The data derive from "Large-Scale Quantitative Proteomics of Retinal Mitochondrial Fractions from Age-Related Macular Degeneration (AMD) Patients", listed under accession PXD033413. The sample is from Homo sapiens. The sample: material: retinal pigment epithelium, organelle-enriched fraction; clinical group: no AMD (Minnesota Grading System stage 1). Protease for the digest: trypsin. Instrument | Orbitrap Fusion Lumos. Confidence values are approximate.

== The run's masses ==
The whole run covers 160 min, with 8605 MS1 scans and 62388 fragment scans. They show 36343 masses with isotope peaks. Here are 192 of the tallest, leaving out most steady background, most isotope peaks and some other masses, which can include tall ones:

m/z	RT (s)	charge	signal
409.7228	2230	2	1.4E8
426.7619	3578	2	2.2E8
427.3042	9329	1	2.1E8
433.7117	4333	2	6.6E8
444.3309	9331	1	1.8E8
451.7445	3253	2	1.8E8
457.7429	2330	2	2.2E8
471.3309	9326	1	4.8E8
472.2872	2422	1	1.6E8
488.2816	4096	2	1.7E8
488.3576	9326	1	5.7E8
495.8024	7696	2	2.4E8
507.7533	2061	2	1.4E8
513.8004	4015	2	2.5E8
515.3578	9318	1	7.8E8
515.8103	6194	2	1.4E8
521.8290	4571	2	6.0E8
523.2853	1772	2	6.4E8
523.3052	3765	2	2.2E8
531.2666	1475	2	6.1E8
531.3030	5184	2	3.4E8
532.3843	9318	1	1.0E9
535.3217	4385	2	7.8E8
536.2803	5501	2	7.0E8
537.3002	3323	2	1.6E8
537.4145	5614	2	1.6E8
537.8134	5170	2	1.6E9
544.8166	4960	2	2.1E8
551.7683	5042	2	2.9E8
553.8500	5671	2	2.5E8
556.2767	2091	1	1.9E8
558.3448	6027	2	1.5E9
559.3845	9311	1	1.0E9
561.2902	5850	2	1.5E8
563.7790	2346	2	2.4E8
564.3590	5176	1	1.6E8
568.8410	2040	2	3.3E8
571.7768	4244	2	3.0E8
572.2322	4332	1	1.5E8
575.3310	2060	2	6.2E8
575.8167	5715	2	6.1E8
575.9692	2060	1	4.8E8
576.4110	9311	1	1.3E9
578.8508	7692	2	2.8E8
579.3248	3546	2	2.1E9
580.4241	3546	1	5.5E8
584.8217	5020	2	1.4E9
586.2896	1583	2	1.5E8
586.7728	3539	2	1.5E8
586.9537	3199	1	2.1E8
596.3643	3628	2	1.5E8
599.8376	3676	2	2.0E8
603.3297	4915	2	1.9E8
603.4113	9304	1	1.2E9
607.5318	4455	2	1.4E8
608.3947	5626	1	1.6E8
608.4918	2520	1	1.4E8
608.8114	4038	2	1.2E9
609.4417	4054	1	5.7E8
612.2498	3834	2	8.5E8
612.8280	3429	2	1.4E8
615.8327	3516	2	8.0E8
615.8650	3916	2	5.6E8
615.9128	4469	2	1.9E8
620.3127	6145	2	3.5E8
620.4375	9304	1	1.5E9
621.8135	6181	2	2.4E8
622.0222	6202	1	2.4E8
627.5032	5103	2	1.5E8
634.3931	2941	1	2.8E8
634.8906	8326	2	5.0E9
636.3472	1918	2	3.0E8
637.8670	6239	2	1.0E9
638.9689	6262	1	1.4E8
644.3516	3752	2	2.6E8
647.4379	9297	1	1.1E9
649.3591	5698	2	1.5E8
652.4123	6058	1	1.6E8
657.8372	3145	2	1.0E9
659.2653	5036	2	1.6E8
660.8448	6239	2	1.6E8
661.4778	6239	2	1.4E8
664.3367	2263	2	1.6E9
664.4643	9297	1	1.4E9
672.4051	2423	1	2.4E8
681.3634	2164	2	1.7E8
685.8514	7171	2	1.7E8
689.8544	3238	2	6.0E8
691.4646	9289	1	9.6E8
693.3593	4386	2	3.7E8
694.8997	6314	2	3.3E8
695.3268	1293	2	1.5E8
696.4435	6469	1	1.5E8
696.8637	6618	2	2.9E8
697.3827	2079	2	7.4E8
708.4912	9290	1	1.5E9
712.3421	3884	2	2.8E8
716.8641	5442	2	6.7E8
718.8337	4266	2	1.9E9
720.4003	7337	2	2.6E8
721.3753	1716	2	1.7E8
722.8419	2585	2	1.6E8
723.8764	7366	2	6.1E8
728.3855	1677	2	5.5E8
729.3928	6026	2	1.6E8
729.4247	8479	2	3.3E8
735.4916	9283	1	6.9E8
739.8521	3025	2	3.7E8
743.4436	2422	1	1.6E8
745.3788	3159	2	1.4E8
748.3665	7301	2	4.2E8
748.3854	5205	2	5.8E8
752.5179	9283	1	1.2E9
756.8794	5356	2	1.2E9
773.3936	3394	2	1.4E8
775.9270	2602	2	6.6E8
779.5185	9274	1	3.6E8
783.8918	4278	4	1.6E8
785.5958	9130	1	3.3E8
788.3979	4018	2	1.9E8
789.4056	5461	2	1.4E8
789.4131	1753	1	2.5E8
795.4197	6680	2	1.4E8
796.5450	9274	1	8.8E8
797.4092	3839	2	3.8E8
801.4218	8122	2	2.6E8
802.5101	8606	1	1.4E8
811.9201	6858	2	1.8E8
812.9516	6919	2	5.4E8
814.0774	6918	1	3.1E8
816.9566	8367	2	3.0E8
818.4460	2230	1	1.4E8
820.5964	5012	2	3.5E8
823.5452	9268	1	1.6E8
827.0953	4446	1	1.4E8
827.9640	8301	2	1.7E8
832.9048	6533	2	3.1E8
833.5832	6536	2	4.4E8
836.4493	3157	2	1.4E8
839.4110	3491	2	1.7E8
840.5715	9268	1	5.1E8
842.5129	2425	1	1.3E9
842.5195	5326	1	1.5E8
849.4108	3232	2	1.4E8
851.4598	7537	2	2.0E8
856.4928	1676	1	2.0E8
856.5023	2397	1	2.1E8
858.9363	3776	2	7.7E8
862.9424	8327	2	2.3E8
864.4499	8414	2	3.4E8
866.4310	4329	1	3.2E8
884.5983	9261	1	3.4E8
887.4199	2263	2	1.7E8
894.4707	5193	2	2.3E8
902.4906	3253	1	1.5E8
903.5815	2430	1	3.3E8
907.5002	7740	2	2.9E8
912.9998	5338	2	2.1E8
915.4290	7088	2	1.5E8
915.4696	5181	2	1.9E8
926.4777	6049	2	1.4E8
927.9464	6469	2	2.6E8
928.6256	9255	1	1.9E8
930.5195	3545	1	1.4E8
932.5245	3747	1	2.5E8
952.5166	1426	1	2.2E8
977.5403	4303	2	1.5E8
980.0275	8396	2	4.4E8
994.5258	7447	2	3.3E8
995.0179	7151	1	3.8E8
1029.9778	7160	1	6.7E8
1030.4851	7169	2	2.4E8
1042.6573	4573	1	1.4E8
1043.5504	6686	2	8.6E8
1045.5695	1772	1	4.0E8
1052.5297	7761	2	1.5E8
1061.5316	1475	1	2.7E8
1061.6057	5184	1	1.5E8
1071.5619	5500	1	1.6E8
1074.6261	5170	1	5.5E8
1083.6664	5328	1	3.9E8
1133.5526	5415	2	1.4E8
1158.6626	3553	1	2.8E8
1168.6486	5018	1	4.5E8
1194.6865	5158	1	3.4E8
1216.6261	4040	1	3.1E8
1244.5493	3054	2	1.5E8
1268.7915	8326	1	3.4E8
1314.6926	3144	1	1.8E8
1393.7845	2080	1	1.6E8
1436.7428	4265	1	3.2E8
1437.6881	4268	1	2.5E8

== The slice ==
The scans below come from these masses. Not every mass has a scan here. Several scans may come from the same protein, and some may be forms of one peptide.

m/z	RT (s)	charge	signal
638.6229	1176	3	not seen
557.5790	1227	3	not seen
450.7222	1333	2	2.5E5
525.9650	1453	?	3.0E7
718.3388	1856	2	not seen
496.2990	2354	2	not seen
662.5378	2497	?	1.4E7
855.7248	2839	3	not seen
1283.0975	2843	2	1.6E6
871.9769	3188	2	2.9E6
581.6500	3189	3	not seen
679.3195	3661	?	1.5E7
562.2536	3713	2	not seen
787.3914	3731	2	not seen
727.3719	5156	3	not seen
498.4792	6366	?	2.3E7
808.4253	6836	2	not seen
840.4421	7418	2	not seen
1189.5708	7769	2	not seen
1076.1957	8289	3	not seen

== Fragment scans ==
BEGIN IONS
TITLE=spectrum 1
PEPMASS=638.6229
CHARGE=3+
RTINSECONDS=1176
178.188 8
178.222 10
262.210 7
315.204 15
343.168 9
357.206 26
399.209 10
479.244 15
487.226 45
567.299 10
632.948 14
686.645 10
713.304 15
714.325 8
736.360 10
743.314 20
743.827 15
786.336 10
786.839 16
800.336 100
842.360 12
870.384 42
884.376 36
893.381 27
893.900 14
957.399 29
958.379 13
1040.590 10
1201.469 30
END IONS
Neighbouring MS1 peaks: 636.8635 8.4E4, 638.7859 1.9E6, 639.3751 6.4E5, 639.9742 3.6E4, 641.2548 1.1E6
Top hit: SRENPEEDEDQRNPAK (0.90)
Source protein: Sterol O-acyltransferase 1 (SOAT1, P35610)
Explained peaks: {"315.20": "y3", "357.21": "y6^2+", "399.21": "internal QRN", "479.24": "y8^2+", "487.23": "b4", "632.95": "precursor-NH3^3+", "714.33": "y12^2+", "743.31": "b12^2+", "800.34": "b13^2+", "842.36": "b7", "884.38": "b15^2+", "957.40": "b8", "1201.47": "b10"}

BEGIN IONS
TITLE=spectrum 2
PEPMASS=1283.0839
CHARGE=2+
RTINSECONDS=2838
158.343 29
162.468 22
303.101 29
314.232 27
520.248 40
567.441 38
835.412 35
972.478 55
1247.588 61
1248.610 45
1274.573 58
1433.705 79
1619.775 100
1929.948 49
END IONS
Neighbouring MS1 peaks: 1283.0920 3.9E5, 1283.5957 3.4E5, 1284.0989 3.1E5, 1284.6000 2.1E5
Top hit: MSGEC(+57.02)APNVSVSVSTSHTTISGGGSR (0.90)
Source protein: Keratin, type II cytoskeletal 1 (KRT1, P04264) (or a close relative), a common contaminant
Explained peaks: {"520.25": "y6", "835.41": "y9", "972.48": "y10", "1247.59": "y13", "1274.57": "precursor-NH3^2+", "1433.71": "y15", "1619.78": "y17", "1929.95": "y20"}

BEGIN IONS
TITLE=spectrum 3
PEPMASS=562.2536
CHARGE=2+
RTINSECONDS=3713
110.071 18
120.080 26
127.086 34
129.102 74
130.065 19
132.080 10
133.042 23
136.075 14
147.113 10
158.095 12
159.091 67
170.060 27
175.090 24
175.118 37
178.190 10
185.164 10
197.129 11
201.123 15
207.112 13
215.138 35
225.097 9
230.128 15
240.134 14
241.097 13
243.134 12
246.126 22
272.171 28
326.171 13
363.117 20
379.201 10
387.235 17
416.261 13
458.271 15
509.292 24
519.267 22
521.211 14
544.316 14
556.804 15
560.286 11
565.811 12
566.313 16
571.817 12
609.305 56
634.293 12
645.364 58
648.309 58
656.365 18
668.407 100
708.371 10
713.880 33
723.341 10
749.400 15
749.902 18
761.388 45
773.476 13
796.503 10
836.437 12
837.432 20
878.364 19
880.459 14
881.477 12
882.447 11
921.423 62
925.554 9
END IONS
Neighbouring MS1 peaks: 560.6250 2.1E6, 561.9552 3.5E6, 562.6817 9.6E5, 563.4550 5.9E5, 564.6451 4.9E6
Top hit: AMC(+57.02)IESWAR (0.99)
Source protein: GPI ethanolamine phosphate transferase 3, catalytic subunit (PIGO, Q8TEQ8)
Explained peaks: {"133.04": "C(cam) immonium", "159.09": "W immonium", "175.09": "a2", "175.12": "y1", "363.12": "b3", "519.27": "y4", "648.31": "y5", "761.39": "y6", "921.42": "y7"}

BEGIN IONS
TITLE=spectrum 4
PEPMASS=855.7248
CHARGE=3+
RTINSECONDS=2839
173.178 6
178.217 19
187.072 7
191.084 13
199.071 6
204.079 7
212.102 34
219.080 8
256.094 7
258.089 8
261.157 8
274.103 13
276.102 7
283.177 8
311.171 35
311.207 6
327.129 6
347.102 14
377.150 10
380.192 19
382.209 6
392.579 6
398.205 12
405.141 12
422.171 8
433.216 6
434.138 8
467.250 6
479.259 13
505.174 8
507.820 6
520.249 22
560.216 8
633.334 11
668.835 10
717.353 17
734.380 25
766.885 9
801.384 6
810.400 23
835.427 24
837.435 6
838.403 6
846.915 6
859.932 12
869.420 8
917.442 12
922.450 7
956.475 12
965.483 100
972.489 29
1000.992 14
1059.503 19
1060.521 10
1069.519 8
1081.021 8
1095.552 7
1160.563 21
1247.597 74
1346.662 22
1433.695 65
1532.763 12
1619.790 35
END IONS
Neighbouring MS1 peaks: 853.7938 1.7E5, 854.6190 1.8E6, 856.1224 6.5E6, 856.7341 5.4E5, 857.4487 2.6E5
Same neutral mass as scan 2, at another charge and at about the same time. The peaks in common include that scan's y6, y9, y10, y13, y15 and y17.
Top hit: MSGEC(+57.02)APNVSVSVSTSHTTISGGGSR (0.99)
Source protein: Keratin, type II cytoskeletal 1 (KRT1, P04264) (or a close relative), a common contaminant
Explained peaks: {"187.07": "internal GE", "191.08": "a2", "212.10": "internal PN", "219.08": "b2", "256.09": "internal SGE-H2O", "258.09": "b3-H2O", "274.10": "internal SGE", "276.10": "b3", "311.17": "internal PNV", "347.10": "internal GEC(+57.02)", "377.15": "a4", "382.21": "internal APNV", "398.21": "internal PNVS", "405.14": "b4", "433.22": "y5", "520.25": "y6", "633.33": "y7", "717.35": "y15^2+", "734.38": "y8", "766.89": "y16^2+", "810.40": "y17^2+", "835.43": "y9", "859.93": "y18^2+", "956.48": "y20-H2O^2+", "965.48": "y20^2+", "972.49": "y10", "1000.99": "y21^2+", "1059.50": "y11", "1081.02": "y22^2+", "1160.56": "y12", "1247.60": "y13", "1346.66": "y14", "1433.70": "y15", "1532.76": "y16", "1619.79": "y17"}

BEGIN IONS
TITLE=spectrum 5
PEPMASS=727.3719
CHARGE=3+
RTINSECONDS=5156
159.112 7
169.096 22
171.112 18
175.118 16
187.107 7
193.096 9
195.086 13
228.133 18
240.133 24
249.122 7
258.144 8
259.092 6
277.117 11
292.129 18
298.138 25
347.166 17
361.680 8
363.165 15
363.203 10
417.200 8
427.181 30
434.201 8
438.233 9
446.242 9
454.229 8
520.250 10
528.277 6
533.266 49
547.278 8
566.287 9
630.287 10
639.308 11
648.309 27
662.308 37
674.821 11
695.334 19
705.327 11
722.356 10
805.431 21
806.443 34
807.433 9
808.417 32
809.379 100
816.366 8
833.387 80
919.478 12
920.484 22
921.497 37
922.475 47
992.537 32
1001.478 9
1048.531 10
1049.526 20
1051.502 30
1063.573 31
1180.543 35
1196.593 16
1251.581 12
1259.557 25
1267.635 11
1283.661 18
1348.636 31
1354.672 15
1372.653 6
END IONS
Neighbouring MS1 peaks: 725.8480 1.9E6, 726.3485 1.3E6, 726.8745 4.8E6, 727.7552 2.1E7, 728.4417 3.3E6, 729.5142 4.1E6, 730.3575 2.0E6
Top hit: not identified
Part of the spectrum fits: GHPDLQGQPAEEIFESVGDR/3 at m/z 727.68, with y1 175.12, b2 195.09, y3 347.17, b5 520.25, y5 533.27, b6 648.31, y6 662.31, b7 705.33, y7 809.38, b8 833.39, b10 1001.48, y9 1051.50, y10 1180.54, y11 1251.58, b12 1259.56, y12 1348.64, b13 1372.65

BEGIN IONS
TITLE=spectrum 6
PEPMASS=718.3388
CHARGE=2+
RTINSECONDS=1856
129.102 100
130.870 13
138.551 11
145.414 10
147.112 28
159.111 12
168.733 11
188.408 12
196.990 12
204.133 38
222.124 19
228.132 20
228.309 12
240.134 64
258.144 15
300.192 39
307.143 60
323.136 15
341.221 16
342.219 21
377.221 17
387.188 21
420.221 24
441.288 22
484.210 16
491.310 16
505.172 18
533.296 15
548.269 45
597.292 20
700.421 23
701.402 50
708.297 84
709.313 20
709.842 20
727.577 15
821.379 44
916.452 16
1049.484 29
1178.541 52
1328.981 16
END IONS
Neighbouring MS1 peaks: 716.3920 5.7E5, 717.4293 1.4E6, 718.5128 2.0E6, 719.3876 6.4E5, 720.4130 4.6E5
Top hit: EKEDLLC(+57.02)GATDGK (0.99)
Source protein: Cation-independent mannose-6-phosphate receptor (IGF2R, P11717)
Explained peaks: {"129.10": "y1-H2O", "147.11": "y1", "204.13": "y2", "240.13": "b2-H2O", "258.14": "b2", "387.19": "b3", "548.27": "y6", "597.29": "b5-H2O", "708.30": "y7", "821.38": "y8", "916.45": "y9-H2O", "1049.48": "y10", "1178.54": "y11"}

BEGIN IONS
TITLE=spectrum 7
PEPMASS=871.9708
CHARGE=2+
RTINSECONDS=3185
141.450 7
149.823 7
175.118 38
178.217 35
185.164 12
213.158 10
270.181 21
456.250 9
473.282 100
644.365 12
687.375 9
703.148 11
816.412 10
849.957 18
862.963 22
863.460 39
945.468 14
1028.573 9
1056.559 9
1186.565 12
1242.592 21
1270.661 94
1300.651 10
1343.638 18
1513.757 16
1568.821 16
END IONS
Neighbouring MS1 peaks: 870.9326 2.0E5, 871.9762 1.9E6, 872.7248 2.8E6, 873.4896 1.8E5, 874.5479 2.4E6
Top hit: LVGLTGTREEVDQVAR (0.90)
Source protein: Protein SCO1 homolog, mitochondrial (SCO1, O75880)
Explained peaks: {"175.12": "y1", "185.16": "a2", "213.16": "b2", "270.18": "b3", "456.25": "y4-NH3", "473.28": "y4", "687.38": "y6", "816.41": "y7", "862.96": "precursor-H2O^2+", "863.46": "precursor-NH3^2+", "945.47": "y8", "1028.57": "a10", "1056.56": "b10", "1242.59": "y11-NH3", "1270.66": "b12", "1343.64": "y12-NH3", "1513.76": "y14-NH3", "1568.82": "b15"}

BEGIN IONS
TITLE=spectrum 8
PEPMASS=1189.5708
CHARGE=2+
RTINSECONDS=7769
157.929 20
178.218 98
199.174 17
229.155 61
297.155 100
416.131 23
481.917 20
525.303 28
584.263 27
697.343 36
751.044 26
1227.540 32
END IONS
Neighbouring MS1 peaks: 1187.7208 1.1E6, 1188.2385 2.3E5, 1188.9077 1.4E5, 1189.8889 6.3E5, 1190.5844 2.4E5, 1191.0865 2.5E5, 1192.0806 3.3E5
Top hit: IPEDEIWQSEPESVDVPAQPI (0.90)
Source protein: Amine oxidase [flavin-containing] B (MAOB, P27338)
Explained peaks: {"229.16": "y2", "297.16": "internal PAQ", "525.30": "y5", "584.26": "b5", "697.34": "b6", "1227.54": "b10"}

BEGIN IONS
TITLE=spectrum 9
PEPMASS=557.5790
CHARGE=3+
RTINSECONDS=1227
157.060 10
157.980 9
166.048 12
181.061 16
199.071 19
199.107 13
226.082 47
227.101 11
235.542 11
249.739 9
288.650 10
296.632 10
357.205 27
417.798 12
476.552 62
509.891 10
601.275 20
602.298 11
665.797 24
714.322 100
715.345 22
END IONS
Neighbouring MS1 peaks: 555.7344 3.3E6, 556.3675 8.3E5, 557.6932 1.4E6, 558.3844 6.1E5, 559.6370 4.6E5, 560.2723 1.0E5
Top hit: ENPEEDEDQRNPAK (0.90)
Source protein: Sterol O-acyltransferase 1 (SOAT1, P35610)
Explained peaks: {"199.11": "internal PE-CO", "226.08": "b2-H2O", "227.10": "internal PE", "357.21": "y6^2+", "476.55": "y12^3+", "601.28": "y10^2+", "665.80": "y11^2+", "714.32": "y12^2+"}

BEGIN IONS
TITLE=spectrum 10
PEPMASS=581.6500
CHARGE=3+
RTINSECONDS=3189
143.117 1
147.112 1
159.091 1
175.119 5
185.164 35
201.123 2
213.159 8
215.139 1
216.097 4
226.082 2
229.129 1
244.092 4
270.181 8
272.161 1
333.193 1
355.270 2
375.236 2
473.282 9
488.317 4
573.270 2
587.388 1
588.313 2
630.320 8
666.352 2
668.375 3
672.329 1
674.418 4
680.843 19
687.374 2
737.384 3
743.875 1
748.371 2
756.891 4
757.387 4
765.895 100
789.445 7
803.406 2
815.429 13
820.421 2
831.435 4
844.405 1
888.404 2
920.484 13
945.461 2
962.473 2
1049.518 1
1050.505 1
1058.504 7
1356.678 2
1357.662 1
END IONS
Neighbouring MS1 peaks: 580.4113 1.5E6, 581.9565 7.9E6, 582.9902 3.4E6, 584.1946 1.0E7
The same neutral mass as scan 7, at another charge and at about the same time. The peaks in common include that scan's b2, b3, y1, y4, y6 and y8.
Top hit: LVGLTGTREEVDQVAR (0.99)
Source protein: Protein SCO1 homolog, mitochondrial (SCO1, O75880)
Explained peaks: {"175.12": "y1", "185.16": "a2", "213.16": "b2", "215.14": "internal LT", "216.10": "internal DQ-CO", "229.13": "y2-NH3", "244.09": "internal DQ", "270.18": "b3", "272.16": "internal GLT", "473.28": "y4", "588.31": "y5", "630.32": "y11^2+", "672.33": "y12-NH3^2+", "680.84": "y12^2+", "687.37": "y6", "737.38": "y13^2+", "756.89": "y14-H2O^2+", "757.39": "y14-NH3^2+", "765.90": "y14^2+", "815.43": "y15^2+", "945.46": "y8"}

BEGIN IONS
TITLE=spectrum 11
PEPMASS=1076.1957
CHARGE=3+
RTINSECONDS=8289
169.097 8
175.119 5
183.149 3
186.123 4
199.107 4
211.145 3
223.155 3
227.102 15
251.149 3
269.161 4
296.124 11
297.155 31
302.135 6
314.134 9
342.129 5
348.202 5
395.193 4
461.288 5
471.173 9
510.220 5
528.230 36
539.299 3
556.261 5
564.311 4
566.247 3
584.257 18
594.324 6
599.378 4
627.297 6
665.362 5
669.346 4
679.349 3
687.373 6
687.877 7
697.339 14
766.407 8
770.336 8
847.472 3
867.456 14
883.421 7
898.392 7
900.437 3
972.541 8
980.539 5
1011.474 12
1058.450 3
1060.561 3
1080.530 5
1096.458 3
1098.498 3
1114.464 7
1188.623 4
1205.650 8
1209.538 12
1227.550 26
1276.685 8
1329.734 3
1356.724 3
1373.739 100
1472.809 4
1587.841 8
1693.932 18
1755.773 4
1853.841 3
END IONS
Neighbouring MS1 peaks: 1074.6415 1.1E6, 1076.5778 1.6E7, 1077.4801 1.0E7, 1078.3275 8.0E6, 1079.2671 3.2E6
Compared with scan 8, this peptide measures about 848.44 Da heavier. Shared peaks include scan 8's b5, b6 and b10. Shifted by that mass: scan 8's y5 to 1373.74 (y12 here).
Top hit: IPEDEIWQSEPESVDVPAQPITTTFLER (0.99)
Source protein: Amine oxidase [flavin-containing] B (MAOB, P27338)
Explained peaks: {"169.10": "internal PA", "175.12": "y1", "183.15": "a2", "199.11": "internal PE-CO", "211.15": "b2", "227.10": "internal PE", "296.12": "internal SEP-H2O", "297.16": "internal PAQ", "302.14": "internal SVD", "314.13": "internal SEP", "342.13": "internal PED", "471.17": "internal PEDE", "528.23": "internal PESVD", "539.30": "y9^2+", "556.26": "a5", "564.31": "y4", "566.25": "b5-H2O", "584.26": "b5", "594.32": "y10-H2O^2+", "627.30": "internal PESVDV", "665.36": "y5", "669.35": "a6", "687.37": "y12^2+", "687.88": "y12^2+ M+1", "697.34": "b6", "766.41": "y6", "770.34": "internal PEDEIW", "867.46": "y7", "883.42": "b7", "980.54": "y8", "1011.47": "b8", "1060.56": "y9-NH3", "1098.50": "b9", "1188.62": "y10-NH3", "1205.65": "y10", "1209.54": "b10-H2O", "1227.55": "b10", "1276.69": "y11", "1356.72": "y12-NH3", "1373.74": "y12", "1472.81": "y13", "1587.84": "y14", "1853.84": "b16"}

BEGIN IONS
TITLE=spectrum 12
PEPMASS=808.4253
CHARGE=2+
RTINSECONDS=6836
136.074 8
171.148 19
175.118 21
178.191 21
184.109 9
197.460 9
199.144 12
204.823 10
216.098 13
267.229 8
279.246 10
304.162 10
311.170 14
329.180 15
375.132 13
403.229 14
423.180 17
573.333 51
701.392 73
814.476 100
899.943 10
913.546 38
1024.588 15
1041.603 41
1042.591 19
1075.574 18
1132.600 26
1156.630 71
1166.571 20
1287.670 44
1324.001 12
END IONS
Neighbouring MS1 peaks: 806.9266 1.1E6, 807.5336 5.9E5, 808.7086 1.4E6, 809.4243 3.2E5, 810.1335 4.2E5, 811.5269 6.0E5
Top hit: LSQMDQVIQGLVER (0.99)
Source protein: GPI ethanolamine phosphate transferase 3, catalytic subunit (PIGO, Q8TEQ8)
Explained peaks: {"175.12": "y1", "216.10": "internal SQ", "304.16": "y2", "311.17": "b3-H2O", "329.18": "b3", "375.13": "internal QMD", "403.23": "y3", "573.33": "y5", "701.39": "y6", "814.48": "y7", "913.55": "y8", "1041.60": "y9", "1156.63": "y10", "1287.67": "y11"}

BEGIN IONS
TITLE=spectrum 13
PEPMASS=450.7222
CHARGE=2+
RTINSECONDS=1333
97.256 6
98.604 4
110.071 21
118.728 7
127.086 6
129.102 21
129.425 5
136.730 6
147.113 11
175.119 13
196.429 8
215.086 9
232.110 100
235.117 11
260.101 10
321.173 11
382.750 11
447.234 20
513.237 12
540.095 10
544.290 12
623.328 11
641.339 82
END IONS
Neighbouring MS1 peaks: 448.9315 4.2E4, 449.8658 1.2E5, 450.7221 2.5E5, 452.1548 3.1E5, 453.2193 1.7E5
Top hit: C(+57.02)VPPHYK (0.98)
Source protein: Mitochondrial import inner membrane translocase subunit Tim10 (TIMM10, P62072)
Explained peaks: {"110.07": "H immonium", "129.10": "y1-H2O", "147.11": "y1", "232.11": "a2", "235.12": "internal PH", "260.10": "b2", "321.17": "y5^2+", "447.23": "y3", "544.29": "y4", "641.34": "y5"}

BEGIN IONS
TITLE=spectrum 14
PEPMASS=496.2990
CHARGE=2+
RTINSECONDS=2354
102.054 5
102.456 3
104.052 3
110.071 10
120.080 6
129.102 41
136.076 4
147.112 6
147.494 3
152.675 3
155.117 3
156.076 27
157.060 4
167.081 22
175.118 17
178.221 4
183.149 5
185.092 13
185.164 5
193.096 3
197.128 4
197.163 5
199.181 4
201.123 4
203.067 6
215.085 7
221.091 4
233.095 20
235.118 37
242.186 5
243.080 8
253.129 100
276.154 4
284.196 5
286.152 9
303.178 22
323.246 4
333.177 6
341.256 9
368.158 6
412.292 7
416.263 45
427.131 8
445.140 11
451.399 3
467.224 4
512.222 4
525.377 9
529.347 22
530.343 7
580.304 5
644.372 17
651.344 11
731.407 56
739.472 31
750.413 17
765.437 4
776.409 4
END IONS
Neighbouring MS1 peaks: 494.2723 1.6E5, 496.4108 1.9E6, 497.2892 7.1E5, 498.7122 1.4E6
Top hit: unknown

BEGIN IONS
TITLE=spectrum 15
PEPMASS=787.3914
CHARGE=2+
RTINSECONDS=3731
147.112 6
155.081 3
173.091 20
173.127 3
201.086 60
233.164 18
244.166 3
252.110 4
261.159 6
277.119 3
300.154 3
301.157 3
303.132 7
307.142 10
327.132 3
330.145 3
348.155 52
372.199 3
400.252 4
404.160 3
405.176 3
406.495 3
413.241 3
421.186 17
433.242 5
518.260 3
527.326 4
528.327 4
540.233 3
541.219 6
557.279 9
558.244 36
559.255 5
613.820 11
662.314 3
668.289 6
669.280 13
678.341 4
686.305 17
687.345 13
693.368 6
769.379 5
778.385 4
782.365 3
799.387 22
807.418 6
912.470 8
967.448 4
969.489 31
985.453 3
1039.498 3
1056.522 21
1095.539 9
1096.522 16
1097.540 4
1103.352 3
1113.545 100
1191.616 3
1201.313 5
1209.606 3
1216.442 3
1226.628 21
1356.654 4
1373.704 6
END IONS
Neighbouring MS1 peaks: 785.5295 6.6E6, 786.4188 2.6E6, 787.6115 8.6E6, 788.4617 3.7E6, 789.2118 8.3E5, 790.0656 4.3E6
Top hit: AEFLGSGLLQHNC(+57.02)K (0.99)
Source protein: Long-chain-fatty-acid--CoA ligase 6 (ACSL6, Q9UKU0)
Explained peaks: {"147.11": "y1", "173.09": "a2", "201.09": "b2", "233.16": "internal FL-CO", "252.11": "internal HN", "261.16": "internal FL", "277.12": "internal EF", "307.14": "y2", "330.15": "b3-H2O", "348.16": "b3", "404.16": "y3-NH3", "421.19": "y3", "518.26": "b5", "540.23": "y4-H2O", "541.22": "y4-NH3", "557.28": "y10^2+", "558.24": "y4", "613.82": "y11^2+", "662.31": "b7", "669.28": "y5-NH3", "678.34": "y12-H2O^2+", "686.31": "y5", "687.35": "y12^2+", "778.39": "precursor-H2O^2+", "782.37": "y6-NH3", "799.39": "y6", "912.47": "y7", "969.49": "y8", "1039.50": "y9-NH3", "1056.52": "y9", "1095.54": "y10-H2O", "1096.52": "y10-NH3", "1113.55": "y10", "1209.61": "y11-NH3", "1226.63": "y11", "1373.70": "y12"}

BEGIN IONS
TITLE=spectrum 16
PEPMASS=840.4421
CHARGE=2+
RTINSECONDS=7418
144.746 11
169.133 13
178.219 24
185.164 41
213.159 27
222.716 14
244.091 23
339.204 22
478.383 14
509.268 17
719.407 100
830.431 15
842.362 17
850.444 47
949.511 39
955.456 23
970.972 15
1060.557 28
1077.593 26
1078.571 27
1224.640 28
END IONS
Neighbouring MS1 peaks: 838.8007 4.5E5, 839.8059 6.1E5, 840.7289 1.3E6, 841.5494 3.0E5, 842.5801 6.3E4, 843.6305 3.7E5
Top hit: VLDQFQVMPLQFSK (0.99)
Source protein: VPS10 domain-containing receptor SorCS2 (SORCS2, Q96PQ0)
Explained peaks: {"185.16": "a2", "213.16": "b2", "244.09": "internal DQ", "509.27": "y4", "719.41": "y6", "830.43": "b7", "850.44": "y7", "949.51": "y8", "1060.56": "y9-NH3", "1224.64": "y10"}

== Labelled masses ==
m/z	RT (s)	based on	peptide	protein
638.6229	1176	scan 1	SRENPEEDEDQRNPAK	SOAT1
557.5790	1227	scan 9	ENPEEDEDQRNPAK	SOAT1
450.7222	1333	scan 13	C(+57.02)VPPHYK	TIMM10
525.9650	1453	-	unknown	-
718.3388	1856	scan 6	EKEDLLC(+57.02)GATDGK	IGF2R
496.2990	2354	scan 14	unknown	-
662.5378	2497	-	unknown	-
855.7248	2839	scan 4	MSGEC(+57.02)APNVSVSVSTSHTTISGGGSR	KRT1 (or a close relative), a contaminant
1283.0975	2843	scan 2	MSGEC(+57.02)APNVSVSVSTSHTTISGGGSR	KRT1 (or a close relative), a contaminant
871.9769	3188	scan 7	LVGLTGTREEVDQVAR	SCO1
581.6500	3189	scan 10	LVGLTGTREEVDQVAR	SCO1
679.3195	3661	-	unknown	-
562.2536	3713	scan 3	AMC(+57.02)IESWAR	PIGO
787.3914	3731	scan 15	AEFLGSGLLQHNC(+57.02)K	ACSL6
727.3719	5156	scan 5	unknown	-
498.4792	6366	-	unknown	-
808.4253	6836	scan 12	LSQMDQVIQGLVER	PIGO
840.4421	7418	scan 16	VLDQFQVMPLQFSK	SORCS2
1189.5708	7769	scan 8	IPEDEIWQSEPESVDVPAQPI	MAOB
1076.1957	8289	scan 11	IPEDEIWQSEPESVDVPAQPITTTFLER	MAOB

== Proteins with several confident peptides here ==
- Scans 1 and 9: 2 peptides of Sterol O-acyltransferase 1 (SOAT1, P35610). These scans cover residues 16-31 of its 550 residues.
- Scans 3 and 12: 2 peptides of GPI ethanolamine phosphate transferase 3, catalytic subunit (PIGO, Q8TEQ8). These scans cover residues 252-265 and 437-445 of its 1089 residues.
- Scans 8 and 11: 2 peptides of Amine oxidase [flavin-containing] B (MAOB, P27338). These scans cover residues 457-484 of its 520 residues.